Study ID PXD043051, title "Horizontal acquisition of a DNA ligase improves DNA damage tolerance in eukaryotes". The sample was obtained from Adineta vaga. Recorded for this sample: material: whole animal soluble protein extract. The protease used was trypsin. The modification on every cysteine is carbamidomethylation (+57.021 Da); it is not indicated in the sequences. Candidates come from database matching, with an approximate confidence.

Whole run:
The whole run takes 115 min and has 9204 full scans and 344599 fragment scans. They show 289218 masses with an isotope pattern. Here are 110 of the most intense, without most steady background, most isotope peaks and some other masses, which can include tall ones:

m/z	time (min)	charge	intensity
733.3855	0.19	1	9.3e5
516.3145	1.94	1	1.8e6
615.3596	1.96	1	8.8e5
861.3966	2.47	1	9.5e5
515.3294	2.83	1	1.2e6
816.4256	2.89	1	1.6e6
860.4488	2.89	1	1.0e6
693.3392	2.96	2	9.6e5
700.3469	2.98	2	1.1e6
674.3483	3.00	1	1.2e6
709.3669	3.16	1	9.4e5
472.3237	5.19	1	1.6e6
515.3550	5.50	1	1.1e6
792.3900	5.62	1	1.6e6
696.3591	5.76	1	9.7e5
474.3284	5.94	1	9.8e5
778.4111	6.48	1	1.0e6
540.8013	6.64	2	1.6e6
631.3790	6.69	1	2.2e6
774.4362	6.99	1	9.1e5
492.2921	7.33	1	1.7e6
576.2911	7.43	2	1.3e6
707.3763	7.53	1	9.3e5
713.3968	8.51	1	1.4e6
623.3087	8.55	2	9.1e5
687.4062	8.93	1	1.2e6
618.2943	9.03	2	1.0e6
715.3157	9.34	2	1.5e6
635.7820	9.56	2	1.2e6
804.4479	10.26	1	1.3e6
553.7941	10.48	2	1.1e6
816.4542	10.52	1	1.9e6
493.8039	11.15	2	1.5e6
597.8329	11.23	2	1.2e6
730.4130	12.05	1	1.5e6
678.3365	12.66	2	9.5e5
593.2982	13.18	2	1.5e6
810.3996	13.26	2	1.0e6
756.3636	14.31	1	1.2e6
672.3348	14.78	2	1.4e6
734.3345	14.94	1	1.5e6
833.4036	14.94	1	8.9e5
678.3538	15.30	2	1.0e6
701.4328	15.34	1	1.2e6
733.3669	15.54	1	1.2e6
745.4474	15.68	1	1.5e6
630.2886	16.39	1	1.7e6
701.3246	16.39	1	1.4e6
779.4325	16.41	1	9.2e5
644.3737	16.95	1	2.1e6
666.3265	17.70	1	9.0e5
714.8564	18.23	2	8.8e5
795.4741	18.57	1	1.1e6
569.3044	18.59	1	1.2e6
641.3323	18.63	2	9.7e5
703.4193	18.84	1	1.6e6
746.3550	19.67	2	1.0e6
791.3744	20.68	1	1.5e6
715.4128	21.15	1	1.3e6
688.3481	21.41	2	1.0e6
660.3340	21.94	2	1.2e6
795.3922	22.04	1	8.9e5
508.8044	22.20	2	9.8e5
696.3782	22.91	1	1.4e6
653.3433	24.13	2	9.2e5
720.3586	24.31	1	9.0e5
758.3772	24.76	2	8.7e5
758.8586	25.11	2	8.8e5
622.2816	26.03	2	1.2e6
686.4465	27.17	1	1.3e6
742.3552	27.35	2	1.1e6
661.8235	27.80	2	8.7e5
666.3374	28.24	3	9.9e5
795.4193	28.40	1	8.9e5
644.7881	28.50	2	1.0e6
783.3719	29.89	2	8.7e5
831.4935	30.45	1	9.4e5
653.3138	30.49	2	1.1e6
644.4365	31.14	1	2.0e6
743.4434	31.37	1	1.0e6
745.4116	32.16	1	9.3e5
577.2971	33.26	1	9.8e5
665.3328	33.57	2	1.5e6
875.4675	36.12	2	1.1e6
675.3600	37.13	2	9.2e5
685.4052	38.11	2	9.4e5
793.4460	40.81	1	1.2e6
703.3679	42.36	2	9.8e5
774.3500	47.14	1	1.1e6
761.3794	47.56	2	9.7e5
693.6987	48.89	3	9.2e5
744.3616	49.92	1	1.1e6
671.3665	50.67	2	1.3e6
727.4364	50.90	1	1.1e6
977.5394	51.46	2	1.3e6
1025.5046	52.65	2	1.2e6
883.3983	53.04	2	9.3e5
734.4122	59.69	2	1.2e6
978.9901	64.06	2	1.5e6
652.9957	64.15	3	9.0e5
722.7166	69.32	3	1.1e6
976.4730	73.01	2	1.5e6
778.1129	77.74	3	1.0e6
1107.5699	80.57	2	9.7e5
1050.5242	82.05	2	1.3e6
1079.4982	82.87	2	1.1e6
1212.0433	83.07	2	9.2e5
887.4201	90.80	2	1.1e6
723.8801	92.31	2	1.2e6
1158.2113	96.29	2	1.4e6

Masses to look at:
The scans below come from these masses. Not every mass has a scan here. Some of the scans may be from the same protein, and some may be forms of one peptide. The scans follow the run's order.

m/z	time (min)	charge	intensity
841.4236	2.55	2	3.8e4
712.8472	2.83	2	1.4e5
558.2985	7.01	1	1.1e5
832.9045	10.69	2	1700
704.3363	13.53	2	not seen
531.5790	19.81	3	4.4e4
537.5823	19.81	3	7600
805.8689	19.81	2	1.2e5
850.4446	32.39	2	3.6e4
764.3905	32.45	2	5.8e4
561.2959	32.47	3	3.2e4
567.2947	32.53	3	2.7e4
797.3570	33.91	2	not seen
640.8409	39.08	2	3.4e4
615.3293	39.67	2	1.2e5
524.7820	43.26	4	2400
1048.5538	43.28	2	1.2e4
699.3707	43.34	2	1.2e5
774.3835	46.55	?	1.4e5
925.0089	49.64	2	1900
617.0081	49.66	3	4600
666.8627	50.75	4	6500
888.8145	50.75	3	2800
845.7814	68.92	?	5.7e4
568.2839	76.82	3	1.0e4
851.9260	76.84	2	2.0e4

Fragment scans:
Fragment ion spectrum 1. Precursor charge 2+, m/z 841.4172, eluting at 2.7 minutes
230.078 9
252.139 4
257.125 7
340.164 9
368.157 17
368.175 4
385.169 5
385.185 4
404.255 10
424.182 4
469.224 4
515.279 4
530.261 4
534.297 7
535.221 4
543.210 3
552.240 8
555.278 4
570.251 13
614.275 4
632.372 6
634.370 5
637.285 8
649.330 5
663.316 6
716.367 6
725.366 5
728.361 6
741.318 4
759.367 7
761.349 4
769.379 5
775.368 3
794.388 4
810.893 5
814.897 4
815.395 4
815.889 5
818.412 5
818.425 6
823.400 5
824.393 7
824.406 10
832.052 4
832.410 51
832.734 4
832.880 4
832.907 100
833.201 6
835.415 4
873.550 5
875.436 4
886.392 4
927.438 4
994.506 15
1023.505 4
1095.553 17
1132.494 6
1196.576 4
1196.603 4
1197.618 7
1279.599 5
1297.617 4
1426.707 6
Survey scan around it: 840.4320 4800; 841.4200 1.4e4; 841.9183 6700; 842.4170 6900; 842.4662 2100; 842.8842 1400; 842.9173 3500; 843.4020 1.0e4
Peak assignments:
ion	m/z
y3	404.255
y5	632.372
y9	994.506
y10	1095.553
y11	1196.603
y12^2+	649.330
b2	257.125
b3	385.185
b7	775.368
y4-H2O	515.279
b3-NH3	368.157
b5-NH3	570.251
b11-NH3	1132.494
b14-H2O^2+	759.367
p-H2O^2+	832.410
p-NH3^2+	832.907
Ranking:
1. QQQTTTSSSTVEKEK	99%

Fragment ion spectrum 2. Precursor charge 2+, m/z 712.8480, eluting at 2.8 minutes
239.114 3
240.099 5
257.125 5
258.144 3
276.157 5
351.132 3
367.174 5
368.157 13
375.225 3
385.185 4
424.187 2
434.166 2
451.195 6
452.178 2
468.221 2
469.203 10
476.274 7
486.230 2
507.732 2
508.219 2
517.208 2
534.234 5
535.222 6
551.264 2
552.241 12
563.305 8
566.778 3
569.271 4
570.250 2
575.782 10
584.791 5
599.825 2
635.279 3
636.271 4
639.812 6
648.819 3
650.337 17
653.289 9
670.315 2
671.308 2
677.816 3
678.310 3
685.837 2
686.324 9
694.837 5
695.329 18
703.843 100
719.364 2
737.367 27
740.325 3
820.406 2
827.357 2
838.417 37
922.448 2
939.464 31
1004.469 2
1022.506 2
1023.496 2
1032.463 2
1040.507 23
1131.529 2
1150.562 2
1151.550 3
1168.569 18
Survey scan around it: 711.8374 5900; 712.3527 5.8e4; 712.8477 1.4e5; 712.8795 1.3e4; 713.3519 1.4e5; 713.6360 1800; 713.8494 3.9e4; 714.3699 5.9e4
Compared with scan 1, this peptide measures about 257.14 Da lighter. The peaks in common include that scan's b2 and b3. Shifted by that mass: scan 1's y5 to 375.225 (y3 here), y9 to 737.367 (y7 here), y10 to 838.417 (y8 here), y11 to 939.464 (y9 here).
Peak assignments:
ion	m/z
y2	276.157
y3	375.225
y4	476.274
y5	563.305
y6	650.337
y7	737.367
y8	838.417
y9	939.464
y10	1040.507
y11	1168.569
y11^2+	584.791
y12^2+	648.819
b2	257.125
b3	385.185
b4	486.230
y2-H2O	258.144
y7-H2O	719.364
y8-H2O	820.406
y9-NH3	922.448
y10-H2O	1022.506
y10-NH3	1023.496
y11-H2O	1150.562
y11-NH3	1151.550
y11-H2O^2+	575.782
y12-H2O^2+	639.812
b2-H2O	239.114
b2-NH3	240.099
b3-H2O	367.174
b3-NH3	368.157
b4-H2O	468.221
b4-NH3	469.203
b5-H2O	569.271
b5-NH3	570.250
b6-H2O	670.315
b6-NH3	671.308
b10-H2O	1032.463
b11-H2O	1131.529
p-H2O^2+	703.843
Ranking:
1. QQQTTTSSSTVEK	99%

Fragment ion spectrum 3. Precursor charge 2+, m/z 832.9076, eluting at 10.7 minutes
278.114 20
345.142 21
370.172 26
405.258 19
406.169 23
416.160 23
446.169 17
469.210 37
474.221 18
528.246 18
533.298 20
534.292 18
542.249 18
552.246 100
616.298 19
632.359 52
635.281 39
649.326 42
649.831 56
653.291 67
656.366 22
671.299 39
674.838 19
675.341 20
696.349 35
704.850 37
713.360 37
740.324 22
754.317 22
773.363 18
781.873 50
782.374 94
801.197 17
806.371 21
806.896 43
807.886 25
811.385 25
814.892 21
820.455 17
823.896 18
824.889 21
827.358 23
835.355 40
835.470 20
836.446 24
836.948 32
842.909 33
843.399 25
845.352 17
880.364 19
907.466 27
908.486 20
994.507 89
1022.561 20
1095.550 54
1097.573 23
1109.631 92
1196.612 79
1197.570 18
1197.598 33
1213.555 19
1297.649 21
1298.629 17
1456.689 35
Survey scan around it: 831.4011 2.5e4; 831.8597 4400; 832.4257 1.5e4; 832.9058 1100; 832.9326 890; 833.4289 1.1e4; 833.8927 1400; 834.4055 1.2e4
Against scan 1, the neutral mass is about 17.02 Da lighter. Shared peaks include that scan's y5, y9, y10, y11 and y12^2+.
Peak assignments:
ion	m/z
y4	533.298
y5	632.359
y7	820.455
y8	907.466
y9	994.507
y10	1095.550
y11	1196.612
y12	1297.649
y12^2+	649.326
y13^2+	713.360
b4	469.210
b6	671.299
b8	845.352
y13-NH3^2+	704.850
b5-H2O	552.246
b6-H2O	653.291
b7-H2O	740.324
b8-H2O	827.358
p-H2O^2+	823.896
y12^2+ iso1	649.831
Ranking:
1. [-17.0265]-QQQTTTSSSTVEKEK	99%

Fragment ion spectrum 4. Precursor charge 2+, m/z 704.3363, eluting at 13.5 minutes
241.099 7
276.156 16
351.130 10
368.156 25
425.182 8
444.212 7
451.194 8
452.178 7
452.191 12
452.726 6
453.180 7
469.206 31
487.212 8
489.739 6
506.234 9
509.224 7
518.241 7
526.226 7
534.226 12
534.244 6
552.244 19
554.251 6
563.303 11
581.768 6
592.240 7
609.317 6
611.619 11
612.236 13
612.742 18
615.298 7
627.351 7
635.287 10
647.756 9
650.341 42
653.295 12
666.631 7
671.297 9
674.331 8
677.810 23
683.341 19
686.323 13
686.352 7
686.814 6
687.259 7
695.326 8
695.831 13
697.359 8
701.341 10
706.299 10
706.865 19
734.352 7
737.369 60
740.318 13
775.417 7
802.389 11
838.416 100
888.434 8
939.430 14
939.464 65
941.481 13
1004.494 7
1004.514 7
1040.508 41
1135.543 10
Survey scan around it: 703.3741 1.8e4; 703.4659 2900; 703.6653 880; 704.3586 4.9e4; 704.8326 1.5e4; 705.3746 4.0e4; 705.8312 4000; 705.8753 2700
Compared with scan 2, this peptide measures about 17.02 Da lighter. The peaks in common include that scan's y2, y5, y6, y7, y8, y9 and y10. Shifted by that mass: scan 2's b3 to 368.156, b4 to 469.206.
Peak assignments:
ion	m/z
y2	276.156
y5	563.303
y6	650.341
y7	737.369
y8	838.416
y9	939.464
y10	1040.508
b3	368.156
b4	469.206
b6	671.297
b3-NH3	351.130
b4-H2O	451.194
b4-NH3	452.178
b5-H2O	552.244
b6-H2O	653.295
b7-H2O	740.318
p-H2O^2+	695.326
p-H2O^2+ iso1	695.831
Ranking:
1. [-17.0265]-QQQTTTSSSTVEK	99%

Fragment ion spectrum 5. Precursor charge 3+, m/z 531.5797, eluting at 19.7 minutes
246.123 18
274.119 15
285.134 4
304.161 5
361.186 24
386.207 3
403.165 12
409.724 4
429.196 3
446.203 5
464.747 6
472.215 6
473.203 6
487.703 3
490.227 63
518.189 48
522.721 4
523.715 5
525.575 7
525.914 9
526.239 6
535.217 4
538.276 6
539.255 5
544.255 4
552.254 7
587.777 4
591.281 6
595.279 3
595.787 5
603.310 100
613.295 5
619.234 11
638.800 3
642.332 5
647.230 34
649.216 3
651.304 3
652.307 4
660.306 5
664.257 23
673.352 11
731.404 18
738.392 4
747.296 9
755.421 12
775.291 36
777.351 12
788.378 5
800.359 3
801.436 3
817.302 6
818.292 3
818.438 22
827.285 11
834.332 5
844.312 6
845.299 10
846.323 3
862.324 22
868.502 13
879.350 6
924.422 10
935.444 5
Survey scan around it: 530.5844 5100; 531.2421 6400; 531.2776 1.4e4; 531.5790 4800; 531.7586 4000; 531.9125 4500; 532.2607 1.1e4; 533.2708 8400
Peak assignments:
ion	m/z
y3	361.186
y4	490.227
y5	603.310
y6	731.404
y7	818.438
y7^2+	409.724
y9^2+	538.276
y10^2+	595.787
y11^2+	651.304
b3	403.165
b4	518.189
b5	647.230
b6	775.291
b7	862.324
b9^2+	552.254
y4-H2O	472.215
y4-NH3	473.203
y8-H2O^2+	464.747
b2-H2O	274.119
b7-H2O	844.312
b7-NH3	845.299
a5	619.234
a6	747.296
a7	834.332
p-H2O^3+	525.575
int. LEAD	429.196
p-H2O^3+ iso1	525.914
Ranking:
1. QYE[-18.0106]DEQSKLEADR	80%
2. other	20%

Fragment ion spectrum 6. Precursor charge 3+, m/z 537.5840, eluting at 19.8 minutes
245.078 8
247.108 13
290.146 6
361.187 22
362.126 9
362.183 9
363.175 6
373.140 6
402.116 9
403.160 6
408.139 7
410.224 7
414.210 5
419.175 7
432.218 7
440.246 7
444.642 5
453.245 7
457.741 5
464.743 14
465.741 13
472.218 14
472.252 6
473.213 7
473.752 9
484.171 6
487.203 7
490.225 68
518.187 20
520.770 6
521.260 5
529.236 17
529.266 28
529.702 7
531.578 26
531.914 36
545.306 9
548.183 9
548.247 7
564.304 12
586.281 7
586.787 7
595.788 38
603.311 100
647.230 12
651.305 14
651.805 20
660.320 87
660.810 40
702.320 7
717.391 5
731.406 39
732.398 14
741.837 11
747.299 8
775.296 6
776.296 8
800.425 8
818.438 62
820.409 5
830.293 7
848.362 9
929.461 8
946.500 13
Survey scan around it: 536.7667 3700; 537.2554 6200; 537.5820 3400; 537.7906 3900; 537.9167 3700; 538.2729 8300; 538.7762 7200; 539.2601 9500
Peak assignments:
ion	m/z
y2	290.146
y3	361.187
y4	490.225
y5	603.311
y6	731.406
y7	818.438
y8	946.500
y8^2+	473.752
y10^2+	595.788
y12^2+	741.837
y4-H2O	472.218
y5-NH3	586.281
y7-H2O	800.425
y8-NH3	929.461
y8-H2O^2+	464.743
y9-H2O^2+	529.266
y10-H2O^2+	586.787
y11-H2O^2+	651.305
b3-H2O	403.160
b4-H2O	518.187
b5-H2O	647.230
b6-H2O	775.296
p-H2O^3+	531.578
int. ED	245.078
int. YED	408.139
p-H2O^3+ iso1	531.914
y11-H2O^2+ iso1	651.805
Ranking:
1. QYEDEQSKLEADR	99%

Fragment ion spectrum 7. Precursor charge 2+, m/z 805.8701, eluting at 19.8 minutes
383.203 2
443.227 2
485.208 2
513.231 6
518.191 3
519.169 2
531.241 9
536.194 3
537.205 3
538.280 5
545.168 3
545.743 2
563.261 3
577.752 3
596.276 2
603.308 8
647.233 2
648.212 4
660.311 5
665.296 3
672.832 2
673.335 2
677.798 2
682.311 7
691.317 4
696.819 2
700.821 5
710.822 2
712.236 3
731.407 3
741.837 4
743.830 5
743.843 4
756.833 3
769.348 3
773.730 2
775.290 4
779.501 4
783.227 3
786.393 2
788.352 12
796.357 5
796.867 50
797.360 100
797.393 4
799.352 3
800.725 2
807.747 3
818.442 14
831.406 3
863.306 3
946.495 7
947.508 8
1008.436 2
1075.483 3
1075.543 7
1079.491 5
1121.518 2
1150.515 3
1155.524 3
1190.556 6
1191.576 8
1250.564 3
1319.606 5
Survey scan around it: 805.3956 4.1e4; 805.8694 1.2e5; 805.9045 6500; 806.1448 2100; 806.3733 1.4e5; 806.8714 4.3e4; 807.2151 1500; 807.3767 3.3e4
The same neutral mass as scan 6, at another charge and at about the same time. Recurring here: scan 6's y5, y6, y7, y8 and y12^2+.
Peak assignments:
ion	m/z
y5	603.308
y6	731.407
y7	818.442
y8	946.495
y9	1075.543
y9^2+	538.280
y10	1190.556
y11	1319.606
y11^2+	660.311
y12^2+	741.837
b4	536.194
b8	1008.436
b9	1121.518
b10	1250.564
b4-H2O	518.191
b4-NH3	519.169
b5-H2O	647.233
b5-NH3	648.212
b6-H2O	775.290
b7-NH3	863.306
p-H2O^2+	796.867
p-NH3^2+	797.360
Ranking:
1. QYEDEQSKLEADR	99%

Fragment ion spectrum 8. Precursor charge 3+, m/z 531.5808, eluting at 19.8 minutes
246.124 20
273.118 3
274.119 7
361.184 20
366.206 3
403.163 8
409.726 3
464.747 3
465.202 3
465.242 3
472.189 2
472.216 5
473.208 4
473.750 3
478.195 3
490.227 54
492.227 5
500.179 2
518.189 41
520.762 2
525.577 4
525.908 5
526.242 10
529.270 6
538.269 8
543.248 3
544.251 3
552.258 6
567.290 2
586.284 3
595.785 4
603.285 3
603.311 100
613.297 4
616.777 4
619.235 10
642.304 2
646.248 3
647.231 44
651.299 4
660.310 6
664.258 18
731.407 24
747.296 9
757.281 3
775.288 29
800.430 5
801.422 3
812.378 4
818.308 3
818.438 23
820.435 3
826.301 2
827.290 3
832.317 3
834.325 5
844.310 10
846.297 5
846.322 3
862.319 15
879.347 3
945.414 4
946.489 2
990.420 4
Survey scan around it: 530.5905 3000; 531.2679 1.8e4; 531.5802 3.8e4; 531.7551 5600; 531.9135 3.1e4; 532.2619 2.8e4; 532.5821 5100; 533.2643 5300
Relative to scan 7, the neutral mass is about 18.01 Da lighter. Shared peaks include scan 7's y5, y6, y7, y8 and y9^2+. Shifted by that mass, divided by the ion's charge: scan 7's b4 to 518.189, b8 to 990.420, y11^2+ to 651.299.
Peak assignments:
ion	m/z
y3	361.184
y4	490.227
y5	603.311
y6	731.407
y6^2+	366.206
y7	818.438
y7^2+	409.726
y8	946.489
y8^2+	473.750
y9^2+	538.269
y10^2+	595.785
y11^2+	651.299
b3	403.163
b4	518.189
b5	647.231
b6	775.288
b7	862.319
b8	990.420
b9^2+	552.258
b10^2+	616.777
y2-NH3	273.118
y4-H2O	472.216
y4-NH3	473.208
y5-NH3	586.284
y7-H2O	800.430
y7-NH3	801.422
y8-H2O^2+	464.747
y8-NH3^2+	465.242
y9-H2O^2+	529.270
y11-H2O^2+	642.304
b2-H2O	274.119
b4-H2O	500.179
b6-H2O	757.281
b7-H2O	844.310
b9-H2O^2+	543.248
a5	619.235
a6	747.296
a7	834.325
p-H2O^3+	525.577
p-NH3^3+	525.908
p-NH3^3+ iso1	526.242
Ranking:
1. QYE[-18.0106]DEQSKLEADR	75%
2. other	25%

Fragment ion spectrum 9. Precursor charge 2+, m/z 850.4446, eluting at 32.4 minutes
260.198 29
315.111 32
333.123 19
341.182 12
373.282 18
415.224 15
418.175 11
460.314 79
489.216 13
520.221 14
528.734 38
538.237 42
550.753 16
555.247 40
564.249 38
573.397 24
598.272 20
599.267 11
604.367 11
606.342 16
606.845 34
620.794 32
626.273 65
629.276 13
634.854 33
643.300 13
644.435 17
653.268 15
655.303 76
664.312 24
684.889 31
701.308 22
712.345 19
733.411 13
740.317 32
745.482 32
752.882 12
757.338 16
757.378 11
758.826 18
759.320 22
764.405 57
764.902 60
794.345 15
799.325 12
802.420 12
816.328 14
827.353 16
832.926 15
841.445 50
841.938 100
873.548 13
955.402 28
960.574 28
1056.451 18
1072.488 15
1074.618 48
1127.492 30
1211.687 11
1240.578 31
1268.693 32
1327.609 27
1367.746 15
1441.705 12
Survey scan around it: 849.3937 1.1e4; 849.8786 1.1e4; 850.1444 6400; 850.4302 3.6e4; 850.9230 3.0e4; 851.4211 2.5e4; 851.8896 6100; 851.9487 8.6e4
Peak assignments:
ion	m/z
y2	260.198
y3	373.282
y4	460.314
y5	573.397
y6	644.435
y7	745.482
y8	873.548
y9	960.574
y10	1074.618
y11	1211.687
y11^2+	606.342
y12	1268.693
y12^2+	634.854
y14^2+	764.405
b3	333.123
b5	489.216
b6	626.273
b7	740.317
b8	827.353
b9	955.402
b10	1056.451
b10^2+	528.734
b11	1127.492
b11^2+	564.249
b12	1240.578
b12^2+	620.794
b13	1327.609
b13^2+	664.312
b3-H2O	315.111
b10-NH3^2+	520.221
b11-H2O^2+	555.247
b13-H2O^2+	655.303
b14-NH3^2+	712.345
p-H2O^2+	841.445
p-NH3^2+	841.938
int. TCVG	418.175
y14^2+ iso1	764.902
Ranking:
1. ATCVGHNSQTAISILK	99%

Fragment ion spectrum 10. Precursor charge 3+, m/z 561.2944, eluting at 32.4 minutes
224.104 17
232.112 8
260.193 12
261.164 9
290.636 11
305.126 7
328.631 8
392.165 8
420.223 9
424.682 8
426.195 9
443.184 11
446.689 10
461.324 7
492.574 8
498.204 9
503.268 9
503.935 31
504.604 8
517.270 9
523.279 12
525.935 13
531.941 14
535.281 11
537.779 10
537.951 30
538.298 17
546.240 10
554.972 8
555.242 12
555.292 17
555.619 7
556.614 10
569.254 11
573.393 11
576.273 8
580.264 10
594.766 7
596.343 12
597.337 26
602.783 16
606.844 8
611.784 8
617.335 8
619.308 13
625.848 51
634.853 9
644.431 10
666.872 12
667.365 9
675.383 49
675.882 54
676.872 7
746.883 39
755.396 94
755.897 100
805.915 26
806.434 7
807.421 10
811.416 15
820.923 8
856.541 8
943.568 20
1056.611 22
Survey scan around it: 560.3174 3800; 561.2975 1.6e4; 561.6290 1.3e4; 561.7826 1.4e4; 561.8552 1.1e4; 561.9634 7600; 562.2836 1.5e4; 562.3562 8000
Against scan 9, this peptide measures about 18.01 Da lighter. Recurring here: scan 9's y2, y5 and y6. Moved by the same mass, divided by the ion's charge: scan 9's b11^2+ to 555.242, b12^2+ to 611.784, y10 to 1056.611, y11^2+ to 597.337, y12^2+ to 625.848.
Peak assignments:
ion	m/z
y2	260.193
y5	573.393
y6	644.431
y10	1056.611
y11^2+	597.337
y12^2+	625.848
y13^2+	675.383
y14^2+	755.396
y14^3+	503.935
y15^2+	805.915
b11^2+	555.242
b12^2+	611.784
y12-NH3^2+	617.335
y13-NH3^2+	666.872
y14-NH3^2+	746.883
b11-H2O^2+	546.240
b12-H2O^2+	602.783
a3	305.126
p-H2O^3+	555.292
p-NH3^3+	555.619
y13^2+ iso1	675.882
y14^2+ iso1	755.897
Ranking:
1. ATCVGHNSQT[-18.0106]AISILK	50%
2. ATCVGHNS[-18.0106]QTAISILK	35%

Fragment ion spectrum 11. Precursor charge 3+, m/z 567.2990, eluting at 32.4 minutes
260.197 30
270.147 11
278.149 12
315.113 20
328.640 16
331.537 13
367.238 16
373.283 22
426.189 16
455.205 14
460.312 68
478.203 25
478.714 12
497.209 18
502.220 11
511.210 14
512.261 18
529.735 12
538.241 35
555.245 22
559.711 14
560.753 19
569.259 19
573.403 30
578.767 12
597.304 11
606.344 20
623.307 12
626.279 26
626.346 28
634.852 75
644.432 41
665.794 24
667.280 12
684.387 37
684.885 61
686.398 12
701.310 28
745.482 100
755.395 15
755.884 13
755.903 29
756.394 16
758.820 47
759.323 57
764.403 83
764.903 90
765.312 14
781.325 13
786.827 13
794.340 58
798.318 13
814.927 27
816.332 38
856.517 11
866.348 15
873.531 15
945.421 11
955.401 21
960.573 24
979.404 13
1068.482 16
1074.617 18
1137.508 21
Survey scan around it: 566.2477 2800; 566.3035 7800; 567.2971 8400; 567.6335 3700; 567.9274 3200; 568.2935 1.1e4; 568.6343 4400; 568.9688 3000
The same neutral mass as scan 9, in a different charge state and at about the same time. The peaks in common include scan 9's y6, y7, y8, y9, y10, y11^2+, y12^2+ and y14^2+.
Peak assignments:
ion	m/z
y2	260.197
y3	373.283
y4	460.312
y5	573.403
y6	644.432
y7	745.482
y8	873.531
y9	960.573
y10	1074.617
y11^2+	606.344
y12^2+	634.852
y13^2+	684.387
y14^2+	764.403
y15^2+	814.927
b6	626.279
b9	955.401
b9^2+	478.203
y8-NH3	856.517
y12-NH3^2+	626.346
y14-H2O^2+	755.395
y14-NH3^2+	755.884
b3-H2O	315.113
b11-H2O^2+	555.245
y14^2+ iso1	764.903
Ranking:
1. ATCVGHNSQTAISILK	99%

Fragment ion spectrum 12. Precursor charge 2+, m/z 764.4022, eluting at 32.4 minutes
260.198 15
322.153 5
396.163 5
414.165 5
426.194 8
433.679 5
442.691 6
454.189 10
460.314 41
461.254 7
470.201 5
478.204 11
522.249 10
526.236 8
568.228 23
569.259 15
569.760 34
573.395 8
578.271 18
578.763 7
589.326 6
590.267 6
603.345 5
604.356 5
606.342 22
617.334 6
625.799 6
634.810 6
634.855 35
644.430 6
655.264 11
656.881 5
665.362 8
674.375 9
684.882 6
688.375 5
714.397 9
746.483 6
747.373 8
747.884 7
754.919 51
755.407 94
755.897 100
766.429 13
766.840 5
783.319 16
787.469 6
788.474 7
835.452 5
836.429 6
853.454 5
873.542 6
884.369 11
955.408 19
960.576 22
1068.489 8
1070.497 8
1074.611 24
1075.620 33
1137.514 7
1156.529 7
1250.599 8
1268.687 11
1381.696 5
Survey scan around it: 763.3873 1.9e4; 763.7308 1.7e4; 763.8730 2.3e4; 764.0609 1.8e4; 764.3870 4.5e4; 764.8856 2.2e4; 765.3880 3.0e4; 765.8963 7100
Against scan 9, this peptide measures about 172.08 Da lighter. The peaks in common include scan 9's y5, y6, y8, y9, y10, y11^2+, y12 and y12^2+. Shifted by that mass: scan 9's b6 to 454.189 (b4 here), b7 to 568.228 (b5 here), b8 to 655.264 (b6 here), b9 to 783.319 (b7 here), b10 to 884.369 (b8 here).
Peak assignments:
ion	m/z
y2	260.198
y4	460.314
y5	573.395
y6	644.430
y8	873.542
y9	960.576
y10	1074.611
y11^2+	606.342
y12	1268.687
y12^2+	634.855
b4	454.189
b5	568.228
b6	655.264
b7	783.319
b8	884.369
b8^2+	442.691
b9	955.408
b9^2+	478.204
b10	1068.489
b11^2+	578.271
b12^2+	634.810
b13	1381.696
b8-H2O^2+	433.679
b10-NH3^2+	526.236
b11-H2O	1137.514
b11-H2O^2+	569.259
b11-NH3^2+	569.760
b12-H2O	1250.599
b12-H2O^2+	625.799
a4	426.194
p-H2O^2+	755.407
p-NH3^2+	755.897
int. GHNS	396.163
Ranking:
1. CVGHNSQTAISILK	99%

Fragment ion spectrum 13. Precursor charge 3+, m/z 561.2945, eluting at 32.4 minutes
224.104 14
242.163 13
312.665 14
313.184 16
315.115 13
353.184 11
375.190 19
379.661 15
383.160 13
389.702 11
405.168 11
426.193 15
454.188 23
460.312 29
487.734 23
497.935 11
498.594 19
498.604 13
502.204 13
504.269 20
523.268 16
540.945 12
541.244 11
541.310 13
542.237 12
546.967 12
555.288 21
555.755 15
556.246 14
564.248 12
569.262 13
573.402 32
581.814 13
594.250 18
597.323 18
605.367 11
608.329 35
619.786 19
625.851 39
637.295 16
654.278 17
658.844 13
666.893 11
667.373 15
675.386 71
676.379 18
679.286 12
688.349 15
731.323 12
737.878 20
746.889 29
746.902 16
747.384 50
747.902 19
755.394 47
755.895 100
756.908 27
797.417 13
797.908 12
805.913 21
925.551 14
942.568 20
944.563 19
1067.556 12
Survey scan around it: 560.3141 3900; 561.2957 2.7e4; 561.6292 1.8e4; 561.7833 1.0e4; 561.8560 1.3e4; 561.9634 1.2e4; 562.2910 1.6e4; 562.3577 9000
Compared with scan 9, this peptide measures about 18.01 Da lighter. Shared peaks include scan 9's y4 and y5. Moved by the same mass, divided by the ion's charge: scan 9's y9 to 942.568, y12^2+ to 625.851, y14^2+ to 755.394.
Peak assignments:
ion	m/z
y4	460.312
y5	573.402
y9	942.568
y12^2+	625.851
y13^2+	675.386
y14^2+	755.394
y15^2+	805.913
b8^2+	405.168
y9-NH3	925.551
y14-NH3^2+	746.889
y15-NH3^2+	797.417
b3-H2O	315.115
p-H2O^3+	555.288
int. CVGH	454.188
Ranking:
1. ATCVGHNS[-18.0106]QTAISILK	65%
2. ATCVGHNSQT[-18.0106]AISILK	20%
3. other	15%

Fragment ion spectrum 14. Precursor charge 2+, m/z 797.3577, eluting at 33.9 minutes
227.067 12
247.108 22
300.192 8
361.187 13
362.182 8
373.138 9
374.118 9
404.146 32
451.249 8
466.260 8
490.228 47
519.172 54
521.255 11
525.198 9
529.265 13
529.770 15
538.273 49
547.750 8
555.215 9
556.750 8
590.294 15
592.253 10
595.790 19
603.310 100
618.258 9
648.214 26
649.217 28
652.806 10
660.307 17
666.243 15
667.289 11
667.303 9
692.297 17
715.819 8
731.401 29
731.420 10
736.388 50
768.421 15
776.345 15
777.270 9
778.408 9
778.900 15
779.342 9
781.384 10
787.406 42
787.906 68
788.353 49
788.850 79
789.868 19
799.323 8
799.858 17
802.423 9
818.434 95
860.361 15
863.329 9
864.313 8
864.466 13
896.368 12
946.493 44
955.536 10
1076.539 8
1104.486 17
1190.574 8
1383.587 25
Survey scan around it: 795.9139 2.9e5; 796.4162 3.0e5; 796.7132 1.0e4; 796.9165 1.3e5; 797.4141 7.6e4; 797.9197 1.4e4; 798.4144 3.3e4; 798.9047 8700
Against scan 7, this peptide measures about 17.02 Da lighter. Shared peaks include scan 7's y5, y6, y7, y8, y9^2+, y10 and y11^2+. Shifted by that mass: scan 7's b4 to 519.172, b9 to 1104.486.
Peak assignments:
ion	m/z
y3	361.187
y4	490.228
y5	603.310
y6	731.401
y7	818.434
y8	946.493
y9^2+	538.273
y10	1190.574
y10^2+	595.790
y11^2+	660.307
b3	404.146
b4	519.172
b5	648.214
b9	1104.486
y9-H2O^2+	529.265
a2	247.108
p-H2O^2+	788.353
p-NH3^2+	788.850
int. DEQ	373.138
int. EDE	374.118
y9-H2O^2+ iso1	529.770
Ranking:
1. [-17.0265]-QYEDEQSKLEADR	99%

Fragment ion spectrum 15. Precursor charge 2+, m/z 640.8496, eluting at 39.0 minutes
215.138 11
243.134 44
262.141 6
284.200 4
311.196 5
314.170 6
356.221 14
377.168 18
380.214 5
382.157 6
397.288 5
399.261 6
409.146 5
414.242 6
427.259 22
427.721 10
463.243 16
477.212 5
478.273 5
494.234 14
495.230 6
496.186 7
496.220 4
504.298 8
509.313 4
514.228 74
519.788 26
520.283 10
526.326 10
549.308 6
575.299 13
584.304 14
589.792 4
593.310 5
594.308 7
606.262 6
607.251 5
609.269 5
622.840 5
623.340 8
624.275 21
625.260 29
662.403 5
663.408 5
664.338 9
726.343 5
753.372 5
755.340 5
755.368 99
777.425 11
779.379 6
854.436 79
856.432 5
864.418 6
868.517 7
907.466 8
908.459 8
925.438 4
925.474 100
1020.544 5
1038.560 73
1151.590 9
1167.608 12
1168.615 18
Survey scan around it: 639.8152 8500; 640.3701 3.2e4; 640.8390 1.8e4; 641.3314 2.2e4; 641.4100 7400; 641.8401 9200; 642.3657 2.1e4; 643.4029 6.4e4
Peak assignments:
ion	m/z
y2	262.141
y3	377.168
y4	514.228
y6	755.368
y7	854.436
y7^2+	427.721
y8	925.474
y8^2+	463.243
y9	1038.560
y9^2+	519.788
y10	1167.608
y10^2+	584.304
b2	243.134
b3	356.221
b4	427.259
b5	526.326
y4-H2O	496.220
y5-H2O	624.275
y5-NH3	625.260
y8-H2O	907.466
y8-NH3	908.459
y9-H2O	1020.544
y10-H2O^2+	575.299
a2	215.138
a4	399.261
int. IAV	284.200
int. EIA	314.170
Ranking:
1. IEIAVLQHDDK	99%

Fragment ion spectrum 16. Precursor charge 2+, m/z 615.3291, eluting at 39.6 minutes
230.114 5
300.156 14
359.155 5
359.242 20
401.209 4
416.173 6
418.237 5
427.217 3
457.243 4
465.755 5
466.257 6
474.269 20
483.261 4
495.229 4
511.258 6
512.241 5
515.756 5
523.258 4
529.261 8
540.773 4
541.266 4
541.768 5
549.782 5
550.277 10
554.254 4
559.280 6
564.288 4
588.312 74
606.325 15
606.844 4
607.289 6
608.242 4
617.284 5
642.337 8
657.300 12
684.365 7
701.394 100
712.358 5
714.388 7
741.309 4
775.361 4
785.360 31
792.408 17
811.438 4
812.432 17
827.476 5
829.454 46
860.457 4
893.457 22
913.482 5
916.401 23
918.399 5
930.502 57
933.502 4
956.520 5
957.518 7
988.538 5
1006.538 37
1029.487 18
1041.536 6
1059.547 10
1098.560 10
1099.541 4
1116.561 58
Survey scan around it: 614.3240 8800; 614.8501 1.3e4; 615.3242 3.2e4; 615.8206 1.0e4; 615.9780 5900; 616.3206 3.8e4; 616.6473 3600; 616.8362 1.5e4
Peak assignments:
ion	m/z
y3	359.242
y4	474.269
y5	588.312
y6	701.394
y7	829.454
y8	930.502
y8^2+	465.755
y9	1059.547
y10	1116.561
b3	300.156
b4	401.209
b5	529.261
b6	642.337
y4-NH3	457.243
y6-NH3	684.365
y7-H2O	811.438
y7-NH3	812.432
y8-NH3	913.482
y9-H2O	1041.536
y10-H2O	1098.560
y10-NH3	1099.541
y10-H2O^2+	549.782
y10-NH3^2+	550.277
b5-H2O	511.258
b5-NH3	512.241
p-H2O^2+	606.325
int. TQ	230.114
int. ETQ	359.155
Ranking:
1. IGETQLNDALR	99%

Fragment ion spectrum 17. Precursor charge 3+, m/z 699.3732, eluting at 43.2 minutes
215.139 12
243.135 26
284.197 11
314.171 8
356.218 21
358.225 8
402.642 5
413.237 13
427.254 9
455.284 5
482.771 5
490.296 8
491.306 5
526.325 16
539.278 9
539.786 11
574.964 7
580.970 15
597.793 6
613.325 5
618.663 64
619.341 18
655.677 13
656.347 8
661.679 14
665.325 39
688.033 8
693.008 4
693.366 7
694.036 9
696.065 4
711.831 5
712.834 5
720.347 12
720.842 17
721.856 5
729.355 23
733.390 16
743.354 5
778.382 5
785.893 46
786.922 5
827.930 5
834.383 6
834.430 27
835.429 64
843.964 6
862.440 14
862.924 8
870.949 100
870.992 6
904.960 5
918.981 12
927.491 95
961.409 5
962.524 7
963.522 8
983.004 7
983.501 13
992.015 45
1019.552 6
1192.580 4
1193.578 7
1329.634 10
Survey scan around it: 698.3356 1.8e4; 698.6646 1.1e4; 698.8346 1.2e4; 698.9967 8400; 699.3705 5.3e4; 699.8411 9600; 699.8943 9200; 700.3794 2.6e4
Relative to scan 15, the neutral mass is about 815.41 Da heavier. Recurring here: that scan's b2, b3, b4 and b5. Moved by the same mass, divided by the ion's charge: scan 15's y3 to 1192.580 (y10 here), y4 to 1329.634 (y11 here), y7^2+ to 835.429 (y14^2+ here), y8^2+ to 870.949 (y15^2+ here), y9^2+ to 927.491 (y16^2+ here).
Peak assignments:
ion	m/z
y4	490.296
y5	619.341
y6	733.390
y7	834.430
y8	962.524
y9^2+	539.278
y10	1192.580
y11	1329.634
y11^2+	665.325
y12^2+	729.355
y13^2+	785.893
y14^2+	835.429
y15^2+	870.949
y15^3+	580.970
y16^2+	927.491
y16^3+	618.663
y17^2+	992.015
y17^3+	661.679
b2	243.135
b3	356.218
b4	427.254
b5	526.325
b9	1019.552
b16^2+	904.960
y12-H2O^2+	720.347
y12-NH3^2+	720.842
y15-NH3^2+	862.440
y16-NH3^2+	918.981
y17-H2O^2+	983.004
y17-NH3^2+	983.501
a2	215.139
p-H2O^3+	693.366
int. IAV	284.197
int. EIA	314.171
int. EIAV	413.237
y8 iso1	963.522
Ranking:
1. IEIAVLQHDDKTNETTIR	99%

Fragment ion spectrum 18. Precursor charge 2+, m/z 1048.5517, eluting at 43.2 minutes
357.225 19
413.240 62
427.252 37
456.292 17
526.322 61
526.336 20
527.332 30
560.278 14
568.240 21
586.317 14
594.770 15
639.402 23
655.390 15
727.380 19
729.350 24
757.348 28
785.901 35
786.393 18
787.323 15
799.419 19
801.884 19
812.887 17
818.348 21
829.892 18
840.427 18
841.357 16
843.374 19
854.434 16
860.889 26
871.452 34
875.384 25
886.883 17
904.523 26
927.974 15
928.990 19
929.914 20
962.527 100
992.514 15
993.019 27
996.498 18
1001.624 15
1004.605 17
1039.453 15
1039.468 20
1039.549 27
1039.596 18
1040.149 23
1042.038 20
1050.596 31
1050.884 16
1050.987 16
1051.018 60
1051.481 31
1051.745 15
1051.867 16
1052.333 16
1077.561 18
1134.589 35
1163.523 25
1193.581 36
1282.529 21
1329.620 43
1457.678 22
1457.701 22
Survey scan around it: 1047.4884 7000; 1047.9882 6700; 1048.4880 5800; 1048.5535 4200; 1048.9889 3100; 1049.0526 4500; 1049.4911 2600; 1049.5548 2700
The same neutral mass as scan 17, in a different charge state and at about the same time. The peaks in common include scan 17's b4, b5, y8, y11, y12^2+ and y13^2+.
Peak assignments:
ion	m/z
y8	962.527
y9	1077.561
y11	1329.620
y12	1457.701
y12^2+	729.350
y13^2+	785.901
b4	427.252
b5	526.322
b6	639.402
b8	904.523
b10	1134.589
b15^2+	854.434
p-H2O^2+	1039.549
int. EIAV	413.240
Ranking:
1. IEIAVLQHDDKTNETTIR	90%

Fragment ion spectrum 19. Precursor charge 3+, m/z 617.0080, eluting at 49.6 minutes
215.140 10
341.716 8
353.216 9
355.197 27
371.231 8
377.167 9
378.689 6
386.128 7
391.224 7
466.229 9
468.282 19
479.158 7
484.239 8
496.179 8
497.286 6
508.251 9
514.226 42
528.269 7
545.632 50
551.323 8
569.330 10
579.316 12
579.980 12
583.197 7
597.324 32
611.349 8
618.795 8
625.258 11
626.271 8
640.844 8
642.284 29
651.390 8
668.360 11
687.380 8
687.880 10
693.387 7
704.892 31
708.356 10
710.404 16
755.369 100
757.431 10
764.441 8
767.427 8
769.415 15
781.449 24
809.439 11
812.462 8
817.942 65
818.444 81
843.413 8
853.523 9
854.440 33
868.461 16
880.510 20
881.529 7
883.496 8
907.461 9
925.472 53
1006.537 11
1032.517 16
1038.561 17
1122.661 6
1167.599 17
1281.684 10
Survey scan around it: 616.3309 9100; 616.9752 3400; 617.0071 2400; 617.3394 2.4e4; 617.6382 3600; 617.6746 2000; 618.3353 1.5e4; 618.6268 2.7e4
Compared with scan 15, the neutral mass is about 568.32 Da heavier. Shared peaks include that scan's y3, y4, y6, y7, y8, y9 and y10. Moved by the same mass, divided by the ion's charge: scan 15's y10^2+ to 868.461 (y15^2+ here).
Peak assignments:
ion	m/z
y3	377.167
y4	514.226
y5	642.284
y6	755.369
y7	854.440
y8	925.472
y9	1038.561
y10	1167.599
y11^2+	640.844
y12^2+	704.892
y13^2+	769.415
y14^2+	817.942
y14^3+	545.632
y15^2+	868.461
y15^3+	579.316
b2	215.140
b5	569.330
y5-NH3	625.258
y8-H2O	907.461
y14-NH3^2+	809.439
b5-H2O	551.323
int. EKI-H2O	353.216
int. PEK	355.197
int. EKI	371.231
int. PEKI	468.282
int. QHDD	496.179
int. PEKIE	597.324
int. PEKIEI	710.404
y14^2+ iso1	818.444
Ranking:
1. LTPEKIEIAVLQHDDK	99%

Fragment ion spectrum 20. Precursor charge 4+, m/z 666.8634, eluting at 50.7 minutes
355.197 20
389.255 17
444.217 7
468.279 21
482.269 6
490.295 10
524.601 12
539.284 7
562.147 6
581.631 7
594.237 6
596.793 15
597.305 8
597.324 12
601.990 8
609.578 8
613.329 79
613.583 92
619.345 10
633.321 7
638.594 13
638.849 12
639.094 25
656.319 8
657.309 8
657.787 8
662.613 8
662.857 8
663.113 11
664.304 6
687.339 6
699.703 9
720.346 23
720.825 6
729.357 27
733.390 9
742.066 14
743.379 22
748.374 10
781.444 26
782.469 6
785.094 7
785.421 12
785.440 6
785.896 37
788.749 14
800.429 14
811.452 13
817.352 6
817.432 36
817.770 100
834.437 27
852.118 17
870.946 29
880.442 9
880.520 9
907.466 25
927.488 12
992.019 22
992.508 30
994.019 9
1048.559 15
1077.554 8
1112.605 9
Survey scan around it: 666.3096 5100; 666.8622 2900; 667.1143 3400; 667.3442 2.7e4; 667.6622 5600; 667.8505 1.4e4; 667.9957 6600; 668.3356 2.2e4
Relative to scan 17, the neutral mass is about 568.33 Da heavier. Shared peaks include scan 17's y6, y7, y9^2+, y12^2+, y13^2+, y15^2+, y16^2+ and y17^2+. Moved by the same mass: that scan's b2 to 811.452 (b7 here).
Peak assignments:
ion	m/z
y3	389.255
y4	490.295
y5	619.345
y6	733.390
y7	834.437
y9	1077.554
y9^2+	539.284
y10^2+	596.793
y12^2+	729.357
y13^2+	785.896
y15^2+	870.946
y16^2+	927.488
y17^2+	992.019
y18^2+	1048.559
y19^2+	1112.605
y19^3+	742.066
y20^3+	785.094
y21^3+	817.432
y21^4+	613.329
y22^4+	638.594
b7	811.452
y11-H2O^2+	656.319
y12-H2O^2+	720.346
y12-NH3^2+	720.825
b14-H2O^2+	785.440
p-NH3^4+	662.613
int. PEK	355.197
int. PEKIE	597.324
y21^4+ iso1	613.583
y22^4+ iso1	638.849
y22^4+ iso2	639.094
y21^3+ iso1	817.770
Ranking:
1. LTPEKIEIAVLQHDDKTNETTIR	99%

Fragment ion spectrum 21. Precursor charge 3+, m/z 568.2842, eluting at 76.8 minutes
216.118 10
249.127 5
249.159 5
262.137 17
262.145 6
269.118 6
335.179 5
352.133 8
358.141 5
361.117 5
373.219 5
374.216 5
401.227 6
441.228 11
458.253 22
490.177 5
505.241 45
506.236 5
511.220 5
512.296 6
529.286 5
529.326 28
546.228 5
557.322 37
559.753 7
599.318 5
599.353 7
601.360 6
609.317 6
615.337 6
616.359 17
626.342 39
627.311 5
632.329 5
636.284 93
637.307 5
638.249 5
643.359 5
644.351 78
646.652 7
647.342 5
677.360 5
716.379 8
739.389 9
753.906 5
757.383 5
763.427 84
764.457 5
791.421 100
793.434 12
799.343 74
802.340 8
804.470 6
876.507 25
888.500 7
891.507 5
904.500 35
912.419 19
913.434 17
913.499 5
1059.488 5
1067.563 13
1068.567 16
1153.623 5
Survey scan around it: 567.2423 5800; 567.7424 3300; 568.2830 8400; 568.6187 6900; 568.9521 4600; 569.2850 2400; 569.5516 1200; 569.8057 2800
Peak assignments:
ion	m/z
y2	262.137
y4	505.241
y5	636.284
y6	799.343
y7	912.419
y8	1059.488
b3	401.227
b4	458.253
b5	557.322
b6	644.351
b7	791.421
b8	904.500
b9	1067.563
b4-NH3	441.228
b6-H2O	626.342
a5	529.326
a6	616.359
a7	763.427
a8	876.507
int. YMG	352.133
int. MGWD	490.177
b9 iso1	1068.567
Ranking:
1. RPFGVSFLYMGWDK	99%

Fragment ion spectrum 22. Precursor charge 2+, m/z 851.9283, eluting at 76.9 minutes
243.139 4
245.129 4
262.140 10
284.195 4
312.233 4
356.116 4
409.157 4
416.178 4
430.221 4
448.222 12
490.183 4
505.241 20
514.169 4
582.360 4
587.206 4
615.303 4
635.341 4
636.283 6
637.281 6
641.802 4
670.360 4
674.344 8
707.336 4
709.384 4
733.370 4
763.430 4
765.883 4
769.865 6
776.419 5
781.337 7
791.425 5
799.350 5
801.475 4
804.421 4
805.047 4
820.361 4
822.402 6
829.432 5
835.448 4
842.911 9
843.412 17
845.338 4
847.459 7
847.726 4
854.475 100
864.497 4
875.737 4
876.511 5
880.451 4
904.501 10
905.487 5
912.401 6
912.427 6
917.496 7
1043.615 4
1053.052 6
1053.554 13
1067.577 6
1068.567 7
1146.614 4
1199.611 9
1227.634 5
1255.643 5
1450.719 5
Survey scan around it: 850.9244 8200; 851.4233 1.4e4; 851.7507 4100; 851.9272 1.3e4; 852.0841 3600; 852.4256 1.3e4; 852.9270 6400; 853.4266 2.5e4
Same neutral mass as scan 21, in a different charge state and at about the same time. Recurring here: that scan's b7, b8, b9, y2, y4, y5, y6 and y7.
Peak assignments:
ion	m/z
y2	262.140
y3	448.222
y4	505.241
y5	636.283
y6	799.350
y7	912.427
b7	791.425
b8	904.501
b9	1067.577
b11	1255.643
y6-H2O	781.337
b13-H2O^2+	769.865
a7	763.430
a8	876.511
a11	1227.634
p-H2O^2+	842.911
p-NH3^2+	843.412
Ranking:
1. RPFGVSFLYMGWDK	90%

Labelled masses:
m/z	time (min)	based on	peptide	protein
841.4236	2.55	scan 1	QQQTTTSSSTVEKEK	Proteasome subunit alpha type-4 (A0A814ACN1)
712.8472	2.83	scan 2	QQQTTTSSSTVEK	Proteasome subunit alpha type-4 (A0A814ACN1)
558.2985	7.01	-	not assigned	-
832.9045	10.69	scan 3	[-17.0265]-QQQTTTSSSTVEKEK	Proteasome subunit alpha type-4 (A0A814ACN1)
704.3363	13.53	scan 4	[-17.0265]-QQQTTTSSSTVEK	Proteasome subunit alpha type-4 (A0A814ACN1)
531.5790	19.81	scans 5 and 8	QYE[-18.0106]DEQSKLEADR (uncertain)	Proteasome subunit alpha type-4 (A0A814ACN1), if the peptide is right
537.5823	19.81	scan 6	QYEDEQSKLEADR	Proteasome subunit alpha type-4 (A0A814ACN1)
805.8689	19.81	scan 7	QYEDEQSKLEADR	Proteasome subunit alpha type-4 (A0A814ACN1)
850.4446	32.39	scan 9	ATCVGHNSQTAISILK	Proteasome subunit alpha type-4 (A0A814ACN1)
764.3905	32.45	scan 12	CVGHNSQTAISILK	Proteasome subunit alpha type-4 (A0A814ACN1)
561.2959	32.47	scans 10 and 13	ATCVGHNS[-18.0106]QTAISILK (site uncertain)	Proteasome subunit alpha type-4 (A0A814ACN1)
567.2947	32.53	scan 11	ATCVGHNSQTAISILK	Proteasome subunit alpha type-4 (A0A814ACN1)
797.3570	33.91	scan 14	[-17.0265]-QYEDEQSKLEADR	Proteasome subunit alpha type-4 (A0A814ACN1)
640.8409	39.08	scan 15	IEIAVLQHDDK	Proteasome subunit alpha type-4 (A0A814ACN1)
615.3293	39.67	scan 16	IGETQLNDALR	Proteasome subunit alpha type-4 (A0A814ACN1)
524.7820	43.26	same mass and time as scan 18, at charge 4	IEIAVLQHDDKTNETTIR	Proteasome subunit alpha type-4 (A0A814ACN1)
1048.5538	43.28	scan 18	IEIAVLQHDDKTNETTIR	Proteasome subunit alpha type-4 (A0A814ACN1)
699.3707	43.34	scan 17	IEIAVLQHDDKTNETTIR	Proteasome subunit alpha type-4 (A0A814ACN1)
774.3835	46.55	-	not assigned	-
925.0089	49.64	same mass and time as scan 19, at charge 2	LTPEKIEIAVLQHDDK	Proteasome subunit alpha type-4 (A0A814ACN1)
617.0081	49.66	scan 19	LTPEKIEIAVLQHDDK	Proteasome subunit alpha type-4 (A0A814ACN1)
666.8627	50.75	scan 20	LTPEKIEIAVLQHDDKTNETTIR	Proteasome subunit alpha type-4 (A0A814ACN1)
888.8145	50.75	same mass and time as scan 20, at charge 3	LTPEKIEIAVLQHDDKTNETTIR	Proteasome subunit alpha type-4 (A0A814ACN1)
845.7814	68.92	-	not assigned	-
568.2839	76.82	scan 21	RPFGVSFLYMGWDK	Proteasome subunit alpha type-4 (A0A814ACN1)
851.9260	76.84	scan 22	RPFGVSFLYMGWDK	Proteasome subunit alpha type-4 (A0A814ACN1)

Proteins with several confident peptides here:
- Scans 1, 2, 3, 4, 6, 7, 9, 10, 11, 12, 13, 14, 15, 16, 17, 18, 19, 20, 21 and 22: 11 peptides of Proteasome subunit alpha type-4 (XAT740_LOCUS8613, A0A814ACN1, Adineta ricciae). These scans cover residues 420-433, 453-468, 473-483, 498-520, 533-545 and 548-562 of its 563 residues. Scans 5 and 8 may belong here too.